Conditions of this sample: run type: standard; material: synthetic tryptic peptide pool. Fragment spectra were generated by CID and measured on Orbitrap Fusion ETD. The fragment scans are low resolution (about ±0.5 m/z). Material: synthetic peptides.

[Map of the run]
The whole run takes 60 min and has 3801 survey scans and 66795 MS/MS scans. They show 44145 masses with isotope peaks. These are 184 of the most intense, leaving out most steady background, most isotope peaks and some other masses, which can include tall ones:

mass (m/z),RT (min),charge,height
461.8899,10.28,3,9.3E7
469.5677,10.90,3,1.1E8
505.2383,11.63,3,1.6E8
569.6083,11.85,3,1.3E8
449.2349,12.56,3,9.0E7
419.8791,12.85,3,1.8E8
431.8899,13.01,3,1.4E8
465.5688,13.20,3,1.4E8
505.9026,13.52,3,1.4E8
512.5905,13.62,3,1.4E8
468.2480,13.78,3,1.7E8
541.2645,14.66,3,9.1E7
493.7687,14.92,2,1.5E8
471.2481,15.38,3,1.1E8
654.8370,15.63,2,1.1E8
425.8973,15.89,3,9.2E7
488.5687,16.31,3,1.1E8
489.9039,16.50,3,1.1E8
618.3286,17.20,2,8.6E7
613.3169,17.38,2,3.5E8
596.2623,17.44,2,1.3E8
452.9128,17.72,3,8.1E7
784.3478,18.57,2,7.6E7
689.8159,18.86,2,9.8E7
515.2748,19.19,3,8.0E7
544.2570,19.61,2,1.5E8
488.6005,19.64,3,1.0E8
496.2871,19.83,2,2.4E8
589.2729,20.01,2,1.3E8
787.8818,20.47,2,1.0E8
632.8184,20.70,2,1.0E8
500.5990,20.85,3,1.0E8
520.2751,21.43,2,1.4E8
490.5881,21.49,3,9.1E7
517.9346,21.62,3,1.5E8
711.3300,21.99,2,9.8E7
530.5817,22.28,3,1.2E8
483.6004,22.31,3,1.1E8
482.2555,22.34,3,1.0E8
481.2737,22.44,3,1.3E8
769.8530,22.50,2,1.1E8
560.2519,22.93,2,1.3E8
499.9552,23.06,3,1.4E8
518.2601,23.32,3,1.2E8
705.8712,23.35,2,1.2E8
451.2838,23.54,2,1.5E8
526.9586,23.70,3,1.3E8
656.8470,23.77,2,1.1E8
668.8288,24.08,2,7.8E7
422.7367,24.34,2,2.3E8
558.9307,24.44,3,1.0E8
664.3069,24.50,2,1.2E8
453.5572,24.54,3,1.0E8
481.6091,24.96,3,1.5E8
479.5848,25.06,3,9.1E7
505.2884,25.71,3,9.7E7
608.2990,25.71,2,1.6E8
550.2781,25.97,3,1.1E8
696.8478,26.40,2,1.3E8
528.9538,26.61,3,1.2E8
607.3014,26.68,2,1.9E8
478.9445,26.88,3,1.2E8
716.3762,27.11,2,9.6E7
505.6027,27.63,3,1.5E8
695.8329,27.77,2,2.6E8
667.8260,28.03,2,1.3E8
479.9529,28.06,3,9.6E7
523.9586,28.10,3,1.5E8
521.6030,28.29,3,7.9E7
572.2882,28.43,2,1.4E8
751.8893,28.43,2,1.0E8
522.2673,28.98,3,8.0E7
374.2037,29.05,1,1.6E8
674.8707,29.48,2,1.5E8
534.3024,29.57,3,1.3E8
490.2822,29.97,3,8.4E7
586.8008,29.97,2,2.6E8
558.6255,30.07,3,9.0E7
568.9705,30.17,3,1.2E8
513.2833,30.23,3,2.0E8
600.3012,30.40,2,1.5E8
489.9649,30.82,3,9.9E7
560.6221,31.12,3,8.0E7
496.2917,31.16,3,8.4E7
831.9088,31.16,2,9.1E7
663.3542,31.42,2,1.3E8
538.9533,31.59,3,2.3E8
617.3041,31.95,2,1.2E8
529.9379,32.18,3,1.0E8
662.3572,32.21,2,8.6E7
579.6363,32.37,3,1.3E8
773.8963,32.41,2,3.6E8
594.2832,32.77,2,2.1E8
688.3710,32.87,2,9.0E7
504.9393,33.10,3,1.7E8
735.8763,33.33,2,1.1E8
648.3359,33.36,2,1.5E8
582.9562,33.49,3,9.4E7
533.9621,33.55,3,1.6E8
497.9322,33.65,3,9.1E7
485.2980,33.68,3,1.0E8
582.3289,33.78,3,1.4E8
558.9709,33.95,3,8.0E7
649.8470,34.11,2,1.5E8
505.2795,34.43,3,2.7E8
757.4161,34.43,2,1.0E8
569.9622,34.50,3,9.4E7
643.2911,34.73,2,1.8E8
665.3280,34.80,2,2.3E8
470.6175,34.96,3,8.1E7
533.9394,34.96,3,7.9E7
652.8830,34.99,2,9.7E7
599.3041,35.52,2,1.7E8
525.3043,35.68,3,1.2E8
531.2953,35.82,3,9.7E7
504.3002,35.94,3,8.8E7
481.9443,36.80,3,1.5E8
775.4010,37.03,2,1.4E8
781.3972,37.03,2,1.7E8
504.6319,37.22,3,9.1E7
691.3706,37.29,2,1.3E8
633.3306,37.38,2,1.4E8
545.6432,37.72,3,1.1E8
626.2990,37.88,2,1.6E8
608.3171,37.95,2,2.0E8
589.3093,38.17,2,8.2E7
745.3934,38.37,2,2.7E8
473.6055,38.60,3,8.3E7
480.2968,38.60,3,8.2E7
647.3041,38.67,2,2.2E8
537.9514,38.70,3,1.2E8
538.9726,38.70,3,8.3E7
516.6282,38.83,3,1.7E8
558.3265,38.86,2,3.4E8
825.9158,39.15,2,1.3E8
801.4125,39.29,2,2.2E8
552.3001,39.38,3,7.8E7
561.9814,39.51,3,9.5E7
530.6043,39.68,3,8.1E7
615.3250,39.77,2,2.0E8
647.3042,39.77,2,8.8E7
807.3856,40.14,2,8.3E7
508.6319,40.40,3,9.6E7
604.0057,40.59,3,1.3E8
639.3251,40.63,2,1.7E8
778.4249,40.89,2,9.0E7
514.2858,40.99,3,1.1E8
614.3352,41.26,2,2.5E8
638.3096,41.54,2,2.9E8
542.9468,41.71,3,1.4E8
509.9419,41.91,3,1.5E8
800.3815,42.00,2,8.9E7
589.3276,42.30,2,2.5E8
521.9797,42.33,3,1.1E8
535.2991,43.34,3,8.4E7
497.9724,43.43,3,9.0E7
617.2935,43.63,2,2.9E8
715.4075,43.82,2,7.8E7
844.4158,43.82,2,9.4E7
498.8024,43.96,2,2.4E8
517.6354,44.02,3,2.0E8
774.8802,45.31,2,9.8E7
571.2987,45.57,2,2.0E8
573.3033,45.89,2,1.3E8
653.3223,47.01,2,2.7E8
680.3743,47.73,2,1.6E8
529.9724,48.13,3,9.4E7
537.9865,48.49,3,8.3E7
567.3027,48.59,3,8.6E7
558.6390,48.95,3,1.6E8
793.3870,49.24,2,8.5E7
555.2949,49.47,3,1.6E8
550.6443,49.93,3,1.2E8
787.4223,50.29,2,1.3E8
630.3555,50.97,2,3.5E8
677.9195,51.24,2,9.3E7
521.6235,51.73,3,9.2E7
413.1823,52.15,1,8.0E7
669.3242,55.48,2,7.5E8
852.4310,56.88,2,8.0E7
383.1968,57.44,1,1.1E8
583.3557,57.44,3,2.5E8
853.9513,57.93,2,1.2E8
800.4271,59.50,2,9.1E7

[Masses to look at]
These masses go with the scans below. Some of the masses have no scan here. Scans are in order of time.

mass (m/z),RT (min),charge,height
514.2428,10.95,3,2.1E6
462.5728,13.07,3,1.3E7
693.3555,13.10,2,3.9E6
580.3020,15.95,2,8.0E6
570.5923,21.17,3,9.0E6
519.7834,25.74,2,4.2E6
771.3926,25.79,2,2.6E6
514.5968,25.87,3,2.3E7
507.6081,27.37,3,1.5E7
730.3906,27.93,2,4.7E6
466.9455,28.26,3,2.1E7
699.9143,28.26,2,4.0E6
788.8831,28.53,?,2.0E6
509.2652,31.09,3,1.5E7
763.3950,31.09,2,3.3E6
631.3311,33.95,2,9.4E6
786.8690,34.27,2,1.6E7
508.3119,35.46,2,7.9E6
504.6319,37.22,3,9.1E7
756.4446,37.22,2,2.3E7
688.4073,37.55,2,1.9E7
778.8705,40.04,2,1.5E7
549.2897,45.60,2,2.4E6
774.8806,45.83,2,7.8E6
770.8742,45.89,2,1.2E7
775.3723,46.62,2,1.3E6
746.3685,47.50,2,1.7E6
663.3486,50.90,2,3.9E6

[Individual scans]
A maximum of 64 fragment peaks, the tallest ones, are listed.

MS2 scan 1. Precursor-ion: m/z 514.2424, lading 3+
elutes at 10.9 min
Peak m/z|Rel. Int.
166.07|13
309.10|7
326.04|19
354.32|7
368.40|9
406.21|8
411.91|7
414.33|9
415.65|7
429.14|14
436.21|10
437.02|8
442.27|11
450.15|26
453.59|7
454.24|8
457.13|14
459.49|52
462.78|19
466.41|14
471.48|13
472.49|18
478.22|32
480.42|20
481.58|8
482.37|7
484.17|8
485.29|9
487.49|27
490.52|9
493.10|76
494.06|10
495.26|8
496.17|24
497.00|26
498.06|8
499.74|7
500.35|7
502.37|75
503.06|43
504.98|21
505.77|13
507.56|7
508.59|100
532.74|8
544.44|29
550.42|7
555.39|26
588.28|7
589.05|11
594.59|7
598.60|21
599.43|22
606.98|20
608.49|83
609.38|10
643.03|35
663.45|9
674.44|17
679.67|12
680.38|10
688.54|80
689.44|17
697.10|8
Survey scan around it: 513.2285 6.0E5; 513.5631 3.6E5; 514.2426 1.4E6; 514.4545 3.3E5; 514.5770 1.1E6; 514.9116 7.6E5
Peptide: SGRAILHSHQQC(+57.02)M(+15.99), 0.99
Explained peaks:
166.07 → y1
326.04 → y2
454.24 → y3
472.49 → y7^2+
485.29 → b5
368.40 → b7^2+
411.91 → b8^2+
480.42 → b9^2+
544.44 → b10^2+
608.49 → b11^2+
688.54 → b12^2+
459.49 → b12^3+
508.59 → parent-H2O^3+

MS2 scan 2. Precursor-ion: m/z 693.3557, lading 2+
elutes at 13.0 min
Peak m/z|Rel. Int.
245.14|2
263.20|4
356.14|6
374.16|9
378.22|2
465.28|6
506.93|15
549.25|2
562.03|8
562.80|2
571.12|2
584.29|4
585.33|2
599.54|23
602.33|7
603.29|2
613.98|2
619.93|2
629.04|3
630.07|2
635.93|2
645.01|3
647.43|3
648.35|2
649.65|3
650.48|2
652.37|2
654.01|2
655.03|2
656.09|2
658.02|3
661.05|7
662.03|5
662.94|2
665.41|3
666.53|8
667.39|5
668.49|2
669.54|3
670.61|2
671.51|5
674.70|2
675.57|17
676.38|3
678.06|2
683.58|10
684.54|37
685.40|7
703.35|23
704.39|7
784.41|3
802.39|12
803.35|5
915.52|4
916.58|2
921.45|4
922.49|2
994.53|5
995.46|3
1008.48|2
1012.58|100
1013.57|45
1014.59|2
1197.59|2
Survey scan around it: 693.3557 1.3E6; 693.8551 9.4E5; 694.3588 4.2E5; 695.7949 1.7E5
Peptide: STGQPLVTHSGSSK, 0.99
Explained peaks:
378.22 → y4
465.28 → y5
602.33 → y6
703.35 → y7
802.39 → y8
915.52 → y9
1012.58 → y10
506.93 → y10^2+
599.54 → y12^2+
374.16 → b4
683.58 → b7
921.45 → b9
994.53 → y10-H2O
356.14 → b4-H2O
665.41 → b7-H2O
684.54 → parent-H2O^2+
603.29 → y6 13C
704.39 → y7 13C
803.35 → y8 13C
916.58 → y9 13C
922.49 → b9 13C
1013.57 → y10 13C

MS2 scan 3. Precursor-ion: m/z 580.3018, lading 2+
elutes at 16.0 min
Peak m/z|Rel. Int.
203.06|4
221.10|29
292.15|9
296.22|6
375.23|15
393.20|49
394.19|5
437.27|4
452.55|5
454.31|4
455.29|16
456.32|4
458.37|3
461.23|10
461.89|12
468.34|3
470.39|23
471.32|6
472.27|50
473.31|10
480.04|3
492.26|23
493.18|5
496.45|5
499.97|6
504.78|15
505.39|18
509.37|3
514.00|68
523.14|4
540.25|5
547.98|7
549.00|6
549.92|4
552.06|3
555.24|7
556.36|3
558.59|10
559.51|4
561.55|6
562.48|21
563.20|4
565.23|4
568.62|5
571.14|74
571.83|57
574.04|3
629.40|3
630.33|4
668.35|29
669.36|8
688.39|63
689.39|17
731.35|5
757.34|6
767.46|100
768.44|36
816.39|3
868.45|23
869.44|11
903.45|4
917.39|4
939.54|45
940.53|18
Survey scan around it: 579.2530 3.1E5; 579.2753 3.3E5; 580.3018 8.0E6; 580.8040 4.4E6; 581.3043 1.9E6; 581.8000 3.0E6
Peptide: KQSQPVVTASD, 0.99
Explained peaks:
221.10 → y2
292.15 → y3
393.20 → y4
492.26 → y5
688.39 → y7
816.39 → y8
903.45 → y9
472.27 → b4
668.35 → b6
767.46 → b7
868.45 → b8
939.54 → b9
470.39 → b9^2+
514.00 → b10^2+
203.06 → y2-H2O
454.31 → b4-H2O
455.29 → b4-NH3
375.23 → y4-H2O or b7-H2O^2+
571.14 → parent-H2O^2+
394.19 → y4 13C
456.32 → b4-NH3 13C
473.31 → b4 13C
493.18 → y5 13C
669.36 → b6 13C
689.39 → y7 13C
768.44 → b7 13C
869.44 → b8 13C
940.53 → b9 13C

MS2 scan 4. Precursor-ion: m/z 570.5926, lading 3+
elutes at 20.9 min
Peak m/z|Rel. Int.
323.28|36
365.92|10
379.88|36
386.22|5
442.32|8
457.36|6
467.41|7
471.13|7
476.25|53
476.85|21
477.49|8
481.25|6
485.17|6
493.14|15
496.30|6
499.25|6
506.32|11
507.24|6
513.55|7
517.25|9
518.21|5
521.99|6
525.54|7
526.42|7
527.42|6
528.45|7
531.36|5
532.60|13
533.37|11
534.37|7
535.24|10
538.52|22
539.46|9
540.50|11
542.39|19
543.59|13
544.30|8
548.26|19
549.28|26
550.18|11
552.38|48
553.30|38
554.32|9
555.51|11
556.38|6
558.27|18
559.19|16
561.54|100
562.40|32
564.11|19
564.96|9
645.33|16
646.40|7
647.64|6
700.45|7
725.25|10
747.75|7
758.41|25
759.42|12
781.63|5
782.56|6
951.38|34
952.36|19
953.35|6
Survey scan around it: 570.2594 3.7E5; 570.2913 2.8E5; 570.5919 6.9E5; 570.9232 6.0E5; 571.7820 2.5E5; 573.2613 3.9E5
Peptide: HEHLQLPESEC(+57.02)SDK picked at isotope +1, 0.55
Explained peaks:
725.25 → y6
951.38 → y8
476.25 → y8^2+
532.60 → y9^2+
517.25 → b4
645.33 → b5
323.28 → b5^2+
758.41 → b6
379.88 → b6^2+
493.14 → b8^2+
386.22 → b3-H2O
499.25 → b4-H2O
646.40 → b5 13C
759.42 → b6 13C
952.36 → y8 13C

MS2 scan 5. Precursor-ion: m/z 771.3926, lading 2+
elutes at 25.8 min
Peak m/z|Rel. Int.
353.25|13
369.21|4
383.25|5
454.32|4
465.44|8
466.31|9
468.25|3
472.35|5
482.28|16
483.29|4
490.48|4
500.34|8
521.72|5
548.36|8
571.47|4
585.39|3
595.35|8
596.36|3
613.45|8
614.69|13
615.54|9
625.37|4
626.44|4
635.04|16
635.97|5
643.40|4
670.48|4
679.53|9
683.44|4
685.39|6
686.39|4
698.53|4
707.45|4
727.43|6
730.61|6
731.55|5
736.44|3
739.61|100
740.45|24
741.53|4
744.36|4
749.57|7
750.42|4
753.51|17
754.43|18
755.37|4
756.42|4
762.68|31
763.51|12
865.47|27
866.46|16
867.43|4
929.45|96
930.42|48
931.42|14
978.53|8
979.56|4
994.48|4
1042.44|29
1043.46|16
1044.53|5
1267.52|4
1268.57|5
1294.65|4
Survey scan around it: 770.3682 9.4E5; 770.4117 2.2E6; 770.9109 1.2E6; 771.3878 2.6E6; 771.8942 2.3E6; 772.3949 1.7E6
Peptide: ALESVLPM(+15.99)HSASQR, 0.99
Explained peaks:
548.36 → y5
685.39 → y6
929.45 → y8
465.44 → y8^2+
1042.44 → y9
571.47 → y10^2+
679.53 → y12^2+
500.34 → b5
613.45 → b6
994.48 → b9
383.25 → b4-H2O
482.28 → b5-H2O
595.35 → b6-H2O
472.35 → a5
585.39 → a6
762.68 → parent-H2O^2+
483.29 → b5-H2O 13C
596.36 → b6-H2O 13C
686.39 → y6 13C
930.42 → y8 13C
1043.46 → y9 13C

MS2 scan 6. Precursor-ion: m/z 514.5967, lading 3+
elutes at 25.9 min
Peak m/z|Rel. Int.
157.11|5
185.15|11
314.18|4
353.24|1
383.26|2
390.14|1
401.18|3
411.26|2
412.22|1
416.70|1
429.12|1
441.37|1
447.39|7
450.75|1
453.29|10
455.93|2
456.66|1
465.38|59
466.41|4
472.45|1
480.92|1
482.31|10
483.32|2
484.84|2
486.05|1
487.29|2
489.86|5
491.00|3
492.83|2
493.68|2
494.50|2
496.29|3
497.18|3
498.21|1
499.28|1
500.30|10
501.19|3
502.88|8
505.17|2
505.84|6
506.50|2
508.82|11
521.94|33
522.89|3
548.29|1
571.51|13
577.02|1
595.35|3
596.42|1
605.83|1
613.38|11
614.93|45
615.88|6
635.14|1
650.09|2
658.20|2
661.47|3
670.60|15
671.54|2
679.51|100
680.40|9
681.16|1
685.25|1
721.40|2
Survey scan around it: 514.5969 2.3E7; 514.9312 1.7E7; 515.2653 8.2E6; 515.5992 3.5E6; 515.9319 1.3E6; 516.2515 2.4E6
Same neutral mass as scan 5, at another charge and at about the same time. Recurring here: scan 5's b5, b6, y8^2+, y10^2+ and y12^2+.
Peptide: ALESVLPM(+15.99)HSASQR, 0.99
Explained peaks:
465.38 → y8^2+
521.94 → y9^2+
571.51 → y10^2+
614.93 → y11^2+
679.51 → y12^2+
453.29 → y12^3+
185.15 → b2
314.18 → b3
401.18 → b4
500.30 → b5
613.38 → b6
670.60 → y12-H2O^2+
482.31 → b5-H2O
595.35 → b6-H2O
508.82 → parent-H2O^3+
483.32 → b5-H2O 13C
501.19 → b5 13C
596.42 → b6-H2O 13C

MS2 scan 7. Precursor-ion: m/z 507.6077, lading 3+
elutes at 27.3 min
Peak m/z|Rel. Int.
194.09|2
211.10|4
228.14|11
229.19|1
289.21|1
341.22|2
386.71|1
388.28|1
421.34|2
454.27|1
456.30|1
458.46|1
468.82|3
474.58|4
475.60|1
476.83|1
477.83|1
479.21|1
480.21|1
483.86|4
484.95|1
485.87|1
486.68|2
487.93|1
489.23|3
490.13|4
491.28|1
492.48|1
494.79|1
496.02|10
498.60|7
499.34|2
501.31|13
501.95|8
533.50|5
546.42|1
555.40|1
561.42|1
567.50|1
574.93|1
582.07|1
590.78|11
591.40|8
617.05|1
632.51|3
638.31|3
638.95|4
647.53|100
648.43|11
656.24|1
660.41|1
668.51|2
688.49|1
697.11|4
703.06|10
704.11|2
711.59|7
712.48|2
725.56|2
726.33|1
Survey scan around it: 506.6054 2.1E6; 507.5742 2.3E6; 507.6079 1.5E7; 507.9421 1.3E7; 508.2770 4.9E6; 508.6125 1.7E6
Peptide: VQIDVYEKGTVGGR, 0.99
Explained peaks:
489.23 → y5
483.86 → y9^2+
533.50 → y10^2+
590.78 → y11^2+
647.53 → y12^2+
711.59 → y13^2+
228.14 → b2
341.22 → b3
638.31 → y12-H2O^2+
211.10 → b2-NH3
501.95 → parent-H2O^3+

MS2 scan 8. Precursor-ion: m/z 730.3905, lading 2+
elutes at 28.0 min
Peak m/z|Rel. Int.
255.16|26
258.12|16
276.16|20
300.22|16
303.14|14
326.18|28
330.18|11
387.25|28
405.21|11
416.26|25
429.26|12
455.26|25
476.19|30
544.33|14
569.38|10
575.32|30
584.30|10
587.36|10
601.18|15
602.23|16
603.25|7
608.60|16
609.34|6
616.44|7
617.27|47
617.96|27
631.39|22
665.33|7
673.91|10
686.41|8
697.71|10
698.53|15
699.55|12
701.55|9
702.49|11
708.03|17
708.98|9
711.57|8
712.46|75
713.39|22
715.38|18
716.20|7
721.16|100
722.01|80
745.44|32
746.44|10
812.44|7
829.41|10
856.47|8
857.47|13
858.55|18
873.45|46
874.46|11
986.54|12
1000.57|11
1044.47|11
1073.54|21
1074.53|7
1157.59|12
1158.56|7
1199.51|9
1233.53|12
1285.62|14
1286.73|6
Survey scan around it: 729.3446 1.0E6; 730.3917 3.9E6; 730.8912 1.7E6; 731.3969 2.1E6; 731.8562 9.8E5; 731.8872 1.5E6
Peptide: LIC(+57.02)SLQNSQIQR, 0.99
Explained peaks:
303.14 → y2
416.26 → y3
544.33 → y4
631.39 → y5
745.44 → y6
873.45 → y7
986.54 → y8
1073.54 → y9
1233.53 → y10
617.27 → y10^2+
673.91 → y11^2+
387.25 → b3
587.36 → b5
715.38 → b6
829.41 → b7
1044.47 → b9
1157.59 → b10
1285.62 → b11
856.47 → y7-NH3
569.38 → b5-H2O
812.44 → b7-NH3
721.16 → parent-H2O^2+
716.20 → b6 13C
746.44 → y6 13C
874.46 → y7 13C
1074.53 → y9 13C
1158.56 → b10 13C
1286.73 → b11 13C

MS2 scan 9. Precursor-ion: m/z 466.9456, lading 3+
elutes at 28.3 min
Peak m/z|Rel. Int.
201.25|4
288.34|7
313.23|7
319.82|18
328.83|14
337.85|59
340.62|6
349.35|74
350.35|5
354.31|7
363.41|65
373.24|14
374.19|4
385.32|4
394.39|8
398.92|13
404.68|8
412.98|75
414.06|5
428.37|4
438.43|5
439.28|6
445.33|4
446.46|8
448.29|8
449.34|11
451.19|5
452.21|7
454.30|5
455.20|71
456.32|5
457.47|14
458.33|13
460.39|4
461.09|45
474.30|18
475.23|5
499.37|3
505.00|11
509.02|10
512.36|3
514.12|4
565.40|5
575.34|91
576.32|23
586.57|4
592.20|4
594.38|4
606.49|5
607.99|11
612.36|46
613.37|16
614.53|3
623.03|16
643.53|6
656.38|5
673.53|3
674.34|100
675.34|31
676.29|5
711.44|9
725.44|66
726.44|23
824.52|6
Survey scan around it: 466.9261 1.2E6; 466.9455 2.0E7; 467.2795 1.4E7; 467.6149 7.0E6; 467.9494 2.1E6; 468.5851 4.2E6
Peptide: IAKADLIVTTPEK, 0.99
Explained peaks:
373.24 → y3
474.30 → y4
575.34 → y5
674.34 → y6
337.85 → y6^2+
394.39 → y7^2+
607.99 → y11^2+
643.53 → y12^2+
313.23 → b3
612.36 → b6
725.44 → b7
363.41 → b7^2+
824.52 → b8
412.98 → b8^2+
656.38 → y6-H2O
328.83 → y6-H2O^2+
594.38 → b6-H2O
505.00 → b10-H2O^2+
461.09 → parent-H2O^3+
374.19 → y3 13C
475.23 → y4 13C
576.32 → y5 13C
613.37 → b6 13C
675.34 → y6 13C
726.44 → b7 13C

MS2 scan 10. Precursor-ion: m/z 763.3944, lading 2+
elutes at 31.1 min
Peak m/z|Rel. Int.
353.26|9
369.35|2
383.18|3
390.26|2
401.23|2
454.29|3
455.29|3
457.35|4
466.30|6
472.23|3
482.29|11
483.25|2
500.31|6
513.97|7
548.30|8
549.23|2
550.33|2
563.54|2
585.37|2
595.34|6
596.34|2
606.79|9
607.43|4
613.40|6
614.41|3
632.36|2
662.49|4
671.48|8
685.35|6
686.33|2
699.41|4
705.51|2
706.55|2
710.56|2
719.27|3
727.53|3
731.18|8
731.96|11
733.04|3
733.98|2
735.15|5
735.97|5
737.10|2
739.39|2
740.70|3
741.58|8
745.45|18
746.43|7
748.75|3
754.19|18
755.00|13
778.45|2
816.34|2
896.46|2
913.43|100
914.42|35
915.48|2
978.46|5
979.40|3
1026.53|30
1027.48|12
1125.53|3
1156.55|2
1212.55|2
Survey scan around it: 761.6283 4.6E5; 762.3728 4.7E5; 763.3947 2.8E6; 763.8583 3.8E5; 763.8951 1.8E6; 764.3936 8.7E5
Against scan 6, the neutral mass is about 15.99 Da lighter. The peaks in common include that scan's b4, b5 and b6. Shifted by that mass, divided by the ion's charge: that scan's y11^2+ to 606.79, y12^2+ to 671.48.
Peptide: ALESVLPMHSASQR, 0.99
Explained peaks:
390.26 → y3
548.30 → y5
685.35 → y6
816.34 → y7
913.43 → y8
1026.53 → y9
1125.53 → y10
1212.55 → y11
606.79 → y11^2+
671.48 → y12^2+
401.23 → b4
500.31 → b5
613.40 → b6
710.56 → b7
978.46 → b9
896.46 → y8-NH3
383.18 → b4-H2O
482.29 → b5-H2O
595.34 → b6-H2O
472.23 → a5
585.37 → a6
754.19 → parent-H2O^2+
483.25 → b5-H2O 13C
549.23 → y5 13C
596.34 → b6-H2O 13C
614.41 → b6 13C
686.33 → y6 13C
914.42 → y8 13C
979.40 → b9 13C
1027.48 → y9 13C

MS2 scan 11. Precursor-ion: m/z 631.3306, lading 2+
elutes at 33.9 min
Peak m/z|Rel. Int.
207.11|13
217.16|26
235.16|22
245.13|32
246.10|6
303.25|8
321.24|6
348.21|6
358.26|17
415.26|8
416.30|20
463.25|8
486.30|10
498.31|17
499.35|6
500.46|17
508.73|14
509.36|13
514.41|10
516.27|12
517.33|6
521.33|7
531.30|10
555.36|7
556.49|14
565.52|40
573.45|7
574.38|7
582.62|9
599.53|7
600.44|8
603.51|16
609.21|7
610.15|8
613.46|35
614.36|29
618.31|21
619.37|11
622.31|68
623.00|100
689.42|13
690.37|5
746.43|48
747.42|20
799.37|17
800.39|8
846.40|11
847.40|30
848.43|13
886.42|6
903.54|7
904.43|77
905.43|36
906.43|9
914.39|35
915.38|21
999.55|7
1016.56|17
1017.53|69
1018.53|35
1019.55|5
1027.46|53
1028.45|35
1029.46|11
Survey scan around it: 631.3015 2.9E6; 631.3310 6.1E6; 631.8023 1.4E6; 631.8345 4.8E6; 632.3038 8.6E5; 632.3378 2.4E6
Peptide: PFLGTGASDLAGR, 0.99
Explained peaks:
303.25 → y3
416.30 → y4
531.30 → y5
618.31 → y6
689.42 → y7
746.43 → y8
847.40 → y9
904.43 → y10
1017.53 → y11
509.36 → y11^2+
245.13 → b2
358.26 → b3
415.26 → b4
516.27 → b5
573.45 → b6
846.40 → b9
886.42 → y10-H2O
999.55 → y11-H2O
500.46 → y11-H2O^2+
498.31 → b5-H2O
555.36 → b6-H2O
217.16 → a2
622.31 → parent-H2O^2+
499.35 → b5-H2O 13C
619.37 → y6 13C
690.37 → y7 13C
747.42 → y8 13C
848.43 → y9 13C
905.43 → y10 13C
1018.53 → y11 13C

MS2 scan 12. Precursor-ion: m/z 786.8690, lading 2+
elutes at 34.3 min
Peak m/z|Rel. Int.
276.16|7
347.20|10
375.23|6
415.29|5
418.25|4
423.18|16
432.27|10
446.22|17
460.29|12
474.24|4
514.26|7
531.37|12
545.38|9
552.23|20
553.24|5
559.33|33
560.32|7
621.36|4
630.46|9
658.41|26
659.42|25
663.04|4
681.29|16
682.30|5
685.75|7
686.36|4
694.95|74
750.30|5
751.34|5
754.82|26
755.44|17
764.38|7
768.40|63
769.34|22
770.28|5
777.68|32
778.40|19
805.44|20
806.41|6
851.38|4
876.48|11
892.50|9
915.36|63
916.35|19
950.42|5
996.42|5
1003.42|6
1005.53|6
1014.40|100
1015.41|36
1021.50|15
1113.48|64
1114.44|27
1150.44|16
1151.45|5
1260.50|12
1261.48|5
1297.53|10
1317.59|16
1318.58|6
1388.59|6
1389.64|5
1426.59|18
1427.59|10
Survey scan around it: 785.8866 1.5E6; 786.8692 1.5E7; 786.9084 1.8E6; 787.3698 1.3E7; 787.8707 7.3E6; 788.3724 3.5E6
Peptide: AIAGFVVM(+15.99)SEEM(+15.99)EK, 0.99
Explained peaks:
276.16 → y2
423.18 → y3
552.23 → y4
681.29 → y5
768.40 → y6
915.36 → y7
1014.40 → y8
1113.48 → y9
1260.50 → y10
1317.59 → y11
1388.59 → y12
694.95 → y12^2+
460.29 → b5
559.33 → b6
658.41 → b7
805.44 → b8
892.50 → b9
1021.50 → b10
1150.44 → b11
1297.53 → b12
1426.59 → b13
750.30 → y6-H2O
996.42 → y8-H2O
1003.42 → b10-H2O
432.27 → a5
531.37 → a6
777.68 → parent-H2O^2+
553.24 → y4 13C
560.32 → b6 13C
682.30 → y5 13C
769.34 → y6 13C
806.41 → b8 13C
916.35 → y7 13C
1015.41 → y8 13C
1114.44 → y9 13C
1151.45 → b11 13C
1261.48 → y10 13C
1318.58 → y11 13C
1389.64 → y12 13C
1427.59 → b13 13C

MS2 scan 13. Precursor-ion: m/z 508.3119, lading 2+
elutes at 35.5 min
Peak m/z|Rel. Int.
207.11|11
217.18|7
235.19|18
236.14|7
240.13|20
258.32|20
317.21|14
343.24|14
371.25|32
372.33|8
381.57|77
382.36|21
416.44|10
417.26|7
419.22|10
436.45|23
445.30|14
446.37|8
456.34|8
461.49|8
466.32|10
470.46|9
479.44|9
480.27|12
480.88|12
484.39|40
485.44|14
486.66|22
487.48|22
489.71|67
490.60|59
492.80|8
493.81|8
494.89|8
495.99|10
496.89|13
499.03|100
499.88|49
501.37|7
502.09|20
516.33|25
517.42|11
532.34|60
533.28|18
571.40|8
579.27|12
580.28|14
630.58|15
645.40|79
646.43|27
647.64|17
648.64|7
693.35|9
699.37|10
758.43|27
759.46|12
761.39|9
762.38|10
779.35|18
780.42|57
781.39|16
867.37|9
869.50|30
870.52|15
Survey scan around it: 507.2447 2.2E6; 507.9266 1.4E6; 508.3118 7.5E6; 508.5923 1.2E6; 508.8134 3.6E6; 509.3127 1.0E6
Peptide: GSLLISQGLK, 0.99
Explained peaks:
317.21 → y3
445.30 → y4
532.34 → y5
645.40 → y6
758.43 → y7
436.45 → y8^2+
371.25 → b4
484.39 → b5
571.40 → b6
699.37 → b7
869.50 → b9
240.13 → b3-H2O
466.32 → b5-H2O
343.24 → a4
499.03 → parent-H2O^2+
372.33 → b4 13C
485.44 → b5 13C
533.28 → y5 13C
646.43 → y6 13C
759.46 → y7 13C
870.52 → b9 13C

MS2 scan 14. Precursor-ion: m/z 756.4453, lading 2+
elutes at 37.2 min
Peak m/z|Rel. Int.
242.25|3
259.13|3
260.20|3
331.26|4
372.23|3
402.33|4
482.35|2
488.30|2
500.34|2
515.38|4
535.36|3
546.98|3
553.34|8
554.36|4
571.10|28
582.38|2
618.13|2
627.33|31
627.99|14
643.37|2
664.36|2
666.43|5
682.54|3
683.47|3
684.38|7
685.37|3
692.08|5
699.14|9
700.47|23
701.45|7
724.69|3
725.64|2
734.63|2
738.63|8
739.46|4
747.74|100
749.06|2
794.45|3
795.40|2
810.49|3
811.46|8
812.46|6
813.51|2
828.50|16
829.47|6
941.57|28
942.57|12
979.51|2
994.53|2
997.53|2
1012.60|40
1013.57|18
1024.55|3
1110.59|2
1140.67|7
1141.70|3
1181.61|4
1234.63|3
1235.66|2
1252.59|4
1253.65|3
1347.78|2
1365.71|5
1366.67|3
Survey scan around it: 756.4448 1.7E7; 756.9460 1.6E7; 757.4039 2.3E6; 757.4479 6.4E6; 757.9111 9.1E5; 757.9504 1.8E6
Peptide: EEIKALQGQLAALK, 0.99
Explained peaks:
260.20 → y2
331.26 → y3
402.33 → y4
515.38 → y5
643.37 → y6
700.47 → y7
828.50 → y8
941.57 → y9
1012.60 → y10
1140.67 → y11
692.08 → y13^2+
259.13 → b2
372.23 → b3
500.34 → b4
684.38 → b6
812.46 → b7
997.53 → b9
1110.59 → b10
1181.61 → b11
1252.59 → b12
242.25 → y2-H2O
810.49 → y8-H2O
811.46 → y8-NH3
482.35 → b4-H2O
553.34 → b5-H2O
666.43 → b6-H2O
794.45 → b7-H2O
979.51 → b9-H2O
1234.63 → b12-H2O
1347.78 → b13-H2O
571.10 → y11^2+ or b5
627.33 → y12^2+ or b12^2+
747.74 → parent-H2O^2+
685.37 → b6 13C
701.45 → y7 13C
813.51 → b7 13C
829.47 → y8 13C
942.57 → y9 13C
1013.57 → y10 13C
1141.70 → y11 13C
1253.65 → b12 13C

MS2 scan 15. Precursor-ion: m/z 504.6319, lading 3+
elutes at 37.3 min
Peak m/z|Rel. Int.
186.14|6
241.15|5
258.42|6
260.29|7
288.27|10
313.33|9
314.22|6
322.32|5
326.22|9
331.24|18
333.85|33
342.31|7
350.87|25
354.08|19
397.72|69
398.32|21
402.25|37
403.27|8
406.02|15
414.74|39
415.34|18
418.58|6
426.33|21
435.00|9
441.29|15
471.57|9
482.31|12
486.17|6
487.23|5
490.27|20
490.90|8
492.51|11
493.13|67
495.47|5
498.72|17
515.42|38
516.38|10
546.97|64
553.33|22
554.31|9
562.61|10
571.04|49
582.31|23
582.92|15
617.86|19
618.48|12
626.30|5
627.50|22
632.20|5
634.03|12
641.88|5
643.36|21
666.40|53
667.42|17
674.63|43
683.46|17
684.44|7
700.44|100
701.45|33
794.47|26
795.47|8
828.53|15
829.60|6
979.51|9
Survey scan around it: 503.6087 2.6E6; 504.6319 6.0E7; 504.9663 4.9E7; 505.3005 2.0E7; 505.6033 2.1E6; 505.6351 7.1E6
The same neutral mass as scan 14, in a different charge state and at about the same time. Shared peaks include that scan's y2, y3, y4, y5, y6, y7 and y8.
Peptide: EEIKALQGQLAALK, 0.99
Explained peaks:
260.29 → y2
331.24 → y3
402.25 → y4
515.42 → y5
258.42 → y5^2+
643.36 → y6
322.32 → y6^2+
700.44 → y7
350.87 → y7^2+
828.53 → y8
414.74 → y8^2+
471.57 → y9^2+
571.04 → y11^2+
627.50 → y12^2+
241.15 → b2-H2O
354.08 → b3-H2O
482.31 → b4-H2O
553.33 → b5-H2O
666.40 → b6-H2O
794.47 → b7-H2O
397.72 → b7-H2O^2+
426.33 → b8-H2O^2+
979.51 → b9-H2O
490.27 → b9-H2O^2+
546.97 → b10-H2O^2+
582.31 → b11-H2O^2+
617.86 → b12-H2O^2+
403.27 → y4 13C
516.38 → y5 13C
667.42 → b6-H2O 13C
701.45 → y7 13C
829.60 → y8 13C

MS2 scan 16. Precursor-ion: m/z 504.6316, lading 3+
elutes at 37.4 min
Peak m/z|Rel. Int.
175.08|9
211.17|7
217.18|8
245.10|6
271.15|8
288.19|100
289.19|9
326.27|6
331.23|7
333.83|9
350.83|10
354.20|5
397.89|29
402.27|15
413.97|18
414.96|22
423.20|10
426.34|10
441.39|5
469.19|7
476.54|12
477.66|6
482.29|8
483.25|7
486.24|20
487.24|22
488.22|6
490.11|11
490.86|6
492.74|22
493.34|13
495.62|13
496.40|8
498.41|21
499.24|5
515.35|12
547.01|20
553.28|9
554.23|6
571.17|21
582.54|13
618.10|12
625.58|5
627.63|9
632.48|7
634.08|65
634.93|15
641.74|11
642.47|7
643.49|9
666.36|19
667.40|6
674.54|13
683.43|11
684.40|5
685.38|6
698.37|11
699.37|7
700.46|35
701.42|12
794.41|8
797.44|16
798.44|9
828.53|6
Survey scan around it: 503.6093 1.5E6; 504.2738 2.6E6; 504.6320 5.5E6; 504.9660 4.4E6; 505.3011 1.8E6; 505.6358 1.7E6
The same precursor as scan 15 and at about the same time. The peaks in common include that scan's y4, y5, y6, y7, y7^2+, y8, y8^2+ and y12^2+.
Peptide: EEIKALQGQLAALK, 0.99
Explained peaks:
331.23 → y3
402.27 → y4
515.35 → y5
643.49 → y6
700.46 → y7
350.83 → y7^2+
828.53 → y8
414.96 → y8^2+
627.63 → y12^2+
354.20 → b3-H2O
482.29 → b4-H2O
553.28 → b5-H2O
666.36 → b6-H2O
794.41 → b7-H2O
397.89 → b7-H2O^2+
426.34 → b8-H2O^2+
547.01 → b10-H2O^2+
582.54 → b11-H2O^2+
674.54 → b13-H2O^2+
571.17 → b5 or y11^2+
701.42 → y7 13C

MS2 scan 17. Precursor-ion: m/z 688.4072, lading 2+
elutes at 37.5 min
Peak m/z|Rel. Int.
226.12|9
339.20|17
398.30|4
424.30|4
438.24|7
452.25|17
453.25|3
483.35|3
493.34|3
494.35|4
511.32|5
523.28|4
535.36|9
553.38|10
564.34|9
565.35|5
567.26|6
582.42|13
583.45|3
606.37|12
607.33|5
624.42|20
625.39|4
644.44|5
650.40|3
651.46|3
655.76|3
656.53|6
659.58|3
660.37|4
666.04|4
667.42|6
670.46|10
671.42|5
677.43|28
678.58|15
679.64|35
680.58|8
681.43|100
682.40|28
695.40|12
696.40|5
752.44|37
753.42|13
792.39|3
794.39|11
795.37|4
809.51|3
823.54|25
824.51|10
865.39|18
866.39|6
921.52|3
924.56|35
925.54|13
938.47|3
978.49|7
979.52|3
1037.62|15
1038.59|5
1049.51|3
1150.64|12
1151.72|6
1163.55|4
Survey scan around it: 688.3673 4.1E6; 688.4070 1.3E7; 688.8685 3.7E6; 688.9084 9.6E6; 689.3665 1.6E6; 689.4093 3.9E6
Peptide: PQLLTAAPPLQAR, 0.99
Explained peaks:
681.43 → y6
752.44 → y7
823.54 → y8
924.56 → y9
1037.62 → y10
1150.64 → y11
226.12 → b2
339.20 → b3
452.25 → b4
553.38 → b5
624.42 → b6
695.40 → b7
792.39 → b8
535.36 → b5-H2O
606.37 → b6-H2O
677.43 → b7-H2O
424.30 → a4
667.42 → a7
679.64 → parent-H2O^2+
453.25 → b4 13C
625.39 → b6 13C
678.58 → b7-H2O 13C
682.40 → y6 13C
696.40 → b7 13C
753.42 → y7 13C
824.51 → y8 13C
925.54 → y9 13C
1038.59 → y10 13C
1151.72 → y11 13C

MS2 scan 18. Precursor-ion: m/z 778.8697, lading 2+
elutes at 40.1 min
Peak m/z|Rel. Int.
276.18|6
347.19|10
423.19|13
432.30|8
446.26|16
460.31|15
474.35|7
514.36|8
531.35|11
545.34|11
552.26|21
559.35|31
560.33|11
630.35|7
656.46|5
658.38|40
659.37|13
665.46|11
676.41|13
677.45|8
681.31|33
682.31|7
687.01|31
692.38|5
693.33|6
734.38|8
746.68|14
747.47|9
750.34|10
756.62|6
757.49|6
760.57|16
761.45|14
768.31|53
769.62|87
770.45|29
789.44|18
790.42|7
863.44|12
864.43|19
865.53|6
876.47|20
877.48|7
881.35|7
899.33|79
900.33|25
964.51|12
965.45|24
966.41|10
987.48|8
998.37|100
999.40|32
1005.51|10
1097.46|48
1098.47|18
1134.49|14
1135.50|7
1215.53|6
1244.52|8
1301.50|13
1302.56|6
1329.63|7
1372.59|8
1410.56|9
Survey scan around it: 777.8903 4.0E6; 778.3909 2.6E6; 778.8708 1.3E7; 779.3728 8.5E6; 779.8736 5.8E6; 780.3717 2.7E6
Relative to scan 12, the neutral mass is about 16.00 Da lighter. The peaks in common include scan 12's b5, b6, b7, y2, y3, y4, y5 and y6. Shifted by that mass: that scan's b8 to 789.44, b9 to 876.47, b10 to 1005.51, b11 to 1134.49, b13 to 1410.56.
Peptide: AIAGFVVMSEEM(+15.99)EK, 0.99
Explained peaks:
276.18 → y2
423.19 → y3
552.26 → y4
681.31 → y5
768.31 → y6
899.33 → y7
998.37 → y8
1097.46 → y9
1244.52 → y10
1301.50 → y11
1372.59 → y12
687.01 → y12^2+
460.31 → b5
559.35 → b6
658.38 → b7
789.44 → b8
876.47 → b9
1005.51 → b10
1134.49 → b11
1410.56 → b13
750.34 → y6-H2O
881.35 → y7-H2O
734.38 → y13-H2O^2+
987.48 → b10-H2O
432.30 → a5
531.35 → a6
630.35 → a7
769.62 → parent-H2O^2+
560.33 → b6 13C
659.37 → b7 13C
682.31 → y5 13C
790.42 → b8 13C
877.48 → b9 13C
900.33 → y7 13C
999.40 → y8 13C
1098.47 → y9 13C
1135.50 → b11 13C
1302.56 → y11 13C

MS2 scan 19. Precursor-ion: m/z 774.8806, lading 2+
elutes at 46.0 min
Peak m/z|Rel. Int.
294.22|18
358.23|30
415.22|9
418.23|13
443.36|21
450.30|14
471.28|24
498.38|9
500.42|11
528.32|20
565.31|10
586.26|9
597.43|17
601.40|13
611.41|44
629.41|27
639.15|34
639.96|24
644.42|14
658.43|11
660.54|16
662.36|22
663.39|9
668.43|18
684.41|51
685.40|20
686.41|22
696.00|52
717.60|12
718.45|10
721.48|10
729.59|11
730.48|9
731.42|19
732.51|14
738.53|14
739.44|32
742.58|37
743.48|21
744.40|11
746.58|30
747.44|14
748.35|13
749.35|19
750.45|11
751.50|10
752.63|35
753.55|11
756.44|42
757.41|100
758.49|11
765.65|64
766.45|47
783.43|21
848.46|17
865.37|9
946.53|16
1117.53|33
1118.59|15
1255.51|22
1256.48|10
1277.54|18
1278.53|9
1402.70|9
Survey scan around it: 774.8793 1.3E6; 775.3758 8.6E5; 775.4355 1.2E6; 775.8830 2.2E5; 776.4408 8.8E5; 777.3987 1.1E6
Peptide: SALC(+57.02)GNYVSFGVFK, 0.99
Explained peaks:
294.22 → y2
450.30 → y4
597.43 → y5
684.41 → y6
783.43 → y7
946.53 → y8
1117.53 → y10
1277.54 → y11
639.15 → y11^2+
696.00 → y12^2+
731.42 → y13^2+
865.37 → b8
1255.51 → b12
1402.70 → b13
471.28 → b5-H2O
586.26 → b6-NH3
749.35 → b7-NH3
765.65 → parent-H2O^2+
685.40 → y6 13C
750.45 → b7-NH3 13C
1118.59 → y10 13C
1256.48 → b12 13C
1278.53 → y11 13C

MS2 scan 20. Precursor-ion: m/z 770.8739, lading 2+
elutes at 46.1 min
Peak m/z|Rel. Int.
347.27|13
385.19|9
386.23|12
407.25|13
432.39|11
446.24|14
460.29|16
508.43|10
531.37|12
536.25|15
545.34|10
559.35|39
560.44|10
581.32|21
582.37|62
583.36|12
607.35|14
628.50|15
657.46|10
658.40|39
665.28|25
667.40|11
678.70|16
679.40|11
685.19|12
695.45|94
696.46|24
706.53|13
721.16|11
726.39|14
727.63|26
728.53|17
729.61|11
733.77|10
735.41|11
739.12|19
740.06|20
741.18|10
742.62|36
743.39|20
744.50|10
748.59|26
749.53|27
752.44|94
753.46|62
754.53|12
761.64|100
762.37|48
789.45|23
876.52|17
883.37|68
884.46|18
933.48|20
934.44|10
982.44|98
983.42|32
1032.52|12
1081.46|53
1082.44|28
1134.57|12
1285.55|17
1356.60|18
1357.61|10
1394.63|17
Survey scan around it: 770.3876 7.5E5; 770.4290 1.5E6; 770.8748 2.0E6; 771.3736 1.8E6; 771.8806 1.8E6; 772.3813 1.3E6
Compared with scan 18, this peptide measures about 15.99 Da lighter. Shared peaks include scan 18's b5, b6, b7, b8, b9 and b11. Moved by the same mass: scan 18's b13 to 1394.63, y3 to 407.25, y4 to 536.25, y5 to 665.28, y6 to 752.44.
Peptide: AIAGFVVMSEEMEK, 0.99
Explained peaks:
407.25 → y3
536.25 → y4
665.28 → y5
752.44 → y6
883.37 → y7
982.44 → y8
1081.46 → y9
1285.55 → y11
1356.60 → y12
460.29 → b5
559.35 → b6
658.40 → b7
789.45 → b8
876.52 → b9
1134.57 → b11
1394.63 → b13
531.37 → a6
761.64 → parent-H2O^2+
560.44 → b6 13C
884.46 → y7 13C
983.42 → y8 13C
1082.44 → y9 13C
1357.61 → y12 13C

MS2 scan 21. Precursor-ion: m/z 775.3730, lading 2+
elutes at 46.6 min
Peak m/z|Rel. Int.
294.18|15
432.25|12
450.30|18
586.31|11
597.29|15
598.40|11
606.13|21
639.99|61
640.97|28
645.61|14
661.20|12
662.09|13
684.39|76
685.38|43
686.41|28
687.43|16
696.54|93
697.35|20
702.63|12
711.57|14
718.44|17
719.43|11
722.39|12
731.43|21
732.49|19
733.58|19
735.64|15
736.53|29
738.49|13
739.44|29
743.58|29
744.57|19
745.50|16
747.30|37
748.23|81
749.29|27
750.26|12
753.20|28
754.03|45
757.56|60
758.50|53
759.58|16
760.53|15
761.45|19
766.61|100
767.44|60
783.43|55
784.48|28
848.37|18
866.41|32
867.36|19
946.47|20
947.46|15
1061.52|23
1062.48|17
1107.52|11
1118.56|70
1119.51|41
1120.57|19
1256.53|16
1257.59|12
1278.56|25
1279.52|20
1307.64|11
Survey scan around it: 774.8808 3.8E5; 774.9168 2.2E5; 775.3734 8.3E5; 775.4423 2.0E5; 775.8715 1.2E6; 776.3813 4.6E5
Compared with scan 19, the neutral mass is about 0.98 Da heavier. The peaks in common include that scan's y2, y4, y5, y6, y7 and y8.
Peptide: SALC(+57.02)GN(+0.98)YVSFGVFK, 0.95
Explained peaks:
294.18 → y2
450.30 → y4
597.29 → y5
684.39 → y6
783.43 → y7
946.47 → y8
1061.52 → y9
1118.56 → y10
1278.56 → y11
639.99 → y11^2+
696.54 → y12^2+
866.41 → b8
1256.53 → b12
586.31 → b6-H2O
848.37 → b8-H2O
432.25 → b4 or y4-H2O
766.61 → parent-H2O^2+
685.38 → y6 13C
784.48 → y7 13C
867.36 → b8 13C
947.46 → y8 13C
1062.48 → y9 13C
1119.51 → y10 13C
1257.59 → b12 13C
1279.52 → y11 13C

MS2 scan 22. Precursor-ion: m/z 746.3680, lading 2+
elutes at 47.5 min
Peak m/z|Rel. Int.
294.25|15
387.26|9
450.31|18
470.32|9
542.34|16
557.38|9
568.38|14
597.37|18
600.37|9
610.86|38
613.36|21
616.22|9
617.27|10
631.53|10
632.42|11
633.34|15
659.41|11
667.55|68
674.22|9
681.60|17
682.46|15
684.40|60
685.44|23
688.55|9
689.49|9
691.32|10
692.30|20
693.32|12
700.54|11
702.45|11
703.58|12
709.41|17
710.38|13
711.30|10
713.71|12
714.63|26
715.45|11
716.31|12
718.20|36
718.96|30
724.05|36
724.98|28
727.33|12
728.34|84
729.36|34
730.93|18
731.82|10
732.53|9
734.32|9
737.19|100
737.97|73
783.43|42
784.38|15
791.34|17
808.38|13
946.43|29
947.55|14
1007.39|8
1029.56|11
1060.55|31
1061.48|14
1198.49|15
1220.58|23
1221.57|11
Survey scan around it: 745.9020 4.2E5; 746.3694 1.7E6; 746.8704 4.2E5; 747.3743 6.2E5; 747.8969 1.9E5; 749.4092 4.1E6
Against scan 19, the neutral mass is about 57.03 Da lighter. The peaks in common include that scan's y2, y4, y5, y6, y7 and y8. Shifted by that mass, divided by the ion's charge: scan 19's b8 to 808.38, b12 to 1198.49, y10 to 1060.55 (y9 here), y11 to 1220.58, y11^2+ to 610.86.
Peptide: SALCGNYVSFGVFK, 0.99
Explained peaks:
294.25 → y2
450.31 → y4
597.37 → y5
684.40 → y6
783.43 → y7
946.43 → y8
1060.55 → y9
1220.58 → y11
610.86 → y11^2+
667.55 → y12^2+
709.41 → b7
808.38 → b8
1198.49 → b12
691.32 → b7-H2O
692.30 → b7-NH3
791.34 → b8-NH3
737.19 → parent-H2O^2+
685.44 → y6 13C
784.38 → y7 13C
947.55 → y8 13C
1061.48 → y9 13C
1221.57 → y11 13C

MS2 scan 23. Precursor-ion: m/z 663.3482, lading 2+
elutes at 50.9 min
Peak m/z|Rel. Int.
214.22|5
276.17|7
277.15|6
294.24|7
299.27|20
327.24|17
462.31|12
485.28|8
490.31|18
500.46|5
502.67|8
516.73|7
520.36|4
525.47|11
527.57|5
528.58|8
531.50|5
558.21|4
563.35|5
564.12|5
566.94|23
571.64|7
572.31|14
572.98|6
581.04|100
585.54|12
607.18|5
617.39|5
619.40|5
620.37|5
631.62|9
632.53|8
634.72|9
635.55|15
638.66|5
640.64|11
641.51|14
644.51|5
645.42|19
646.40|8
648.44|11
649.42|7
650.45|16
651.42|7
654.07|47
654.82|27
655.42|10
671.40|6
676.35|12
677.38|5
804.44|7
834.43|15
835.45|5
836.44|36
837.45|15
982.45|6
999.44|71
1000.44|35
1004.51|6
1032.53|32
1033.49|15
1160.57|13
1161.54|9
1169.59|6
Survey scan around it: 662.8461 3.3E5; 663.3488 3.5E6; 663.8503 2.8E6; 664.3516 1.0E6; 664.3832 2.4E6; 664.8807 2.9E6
Peptide: GVGIYWKDLQF, 0.99
Explained peaks:
294.24 → y2
650.45 → y5
836.44 → y6
999.44 → y7
500.46 → y7^2+
1169.59 → y9
585.54 → y9^2+
214.22 → b3
327.24 → b4
490.31 → b5
676.35 → b6
804.44 → b7
1032.53 → b9
1160.57 → b10
581.04 → b10^2+
276.17 → y2-H2O
982.45 → y7-NH3
299.27 → a4
462.31 → a5
654.07 → parent-H2O^2+
651.42 → y5 13C
677.38 → b6 13C
837.45 → y6 13C
1000.44 → y7 13C
1033.49 → b9 13C
1161.54 → b10 13C

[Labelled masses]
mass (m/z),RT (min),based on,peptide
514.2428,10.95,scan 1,SGRAILHSHQQC(+57.02)M(+15.99)
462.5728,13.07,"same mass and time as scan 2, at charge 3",STGQPLVTHSGSSK
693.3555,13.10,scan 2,STGQPLVTHSGSSK
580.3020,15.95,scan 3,KQSQPVVTASD
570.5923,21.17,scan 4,HEHLQLPESEC(+57.02)SDK picked at isotope +1 (uncertain)
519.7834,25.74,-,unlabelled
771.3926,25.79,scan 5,ALESVLPM(+15.99)HSASQR
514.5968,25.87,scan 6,ALESVLPM(+15.99)HSASQR
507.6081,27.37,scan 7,VQIDVYEKGTVGGR
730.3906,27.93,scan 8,LIC(+57.02)SLQNSQIQR
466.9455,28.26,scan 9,IAKADLIVTTPEK
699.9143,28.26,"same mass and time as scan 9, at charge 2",IAKADLIVTTPEK
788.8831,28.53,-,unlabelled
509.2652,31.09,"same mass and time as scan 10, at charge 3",ALESVLPMHSASQR
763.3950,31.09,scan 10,ALESVLPMHSASQR
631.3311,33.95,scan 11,PFLGTGASDLAGR
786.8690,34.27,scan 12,AIAGFVVM(+15.99)SEEM(+15.99)EK
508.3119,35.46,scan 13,GSLLISQGLK
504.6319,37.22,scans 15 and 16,EEIKALQGQLAALK
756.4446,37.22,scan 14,EEIKALQGQLAALK
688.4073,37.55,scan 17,PQLLTAAPPLQAR
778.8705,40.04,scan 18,AIAGFVVMSEEM(+15.99)EK
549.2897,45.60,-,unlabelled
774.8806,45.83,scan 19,SALC(+57.02)GNYVSFGVFK
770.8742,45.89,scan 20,AIAGFVVMSEEMEK
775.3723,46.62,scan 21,SALC(+57.02)GN(+0.98)YVSFGVFK
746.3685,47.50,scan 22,SALCGNYVSFGVFK
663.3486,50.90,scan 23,GVGIYWKDLQF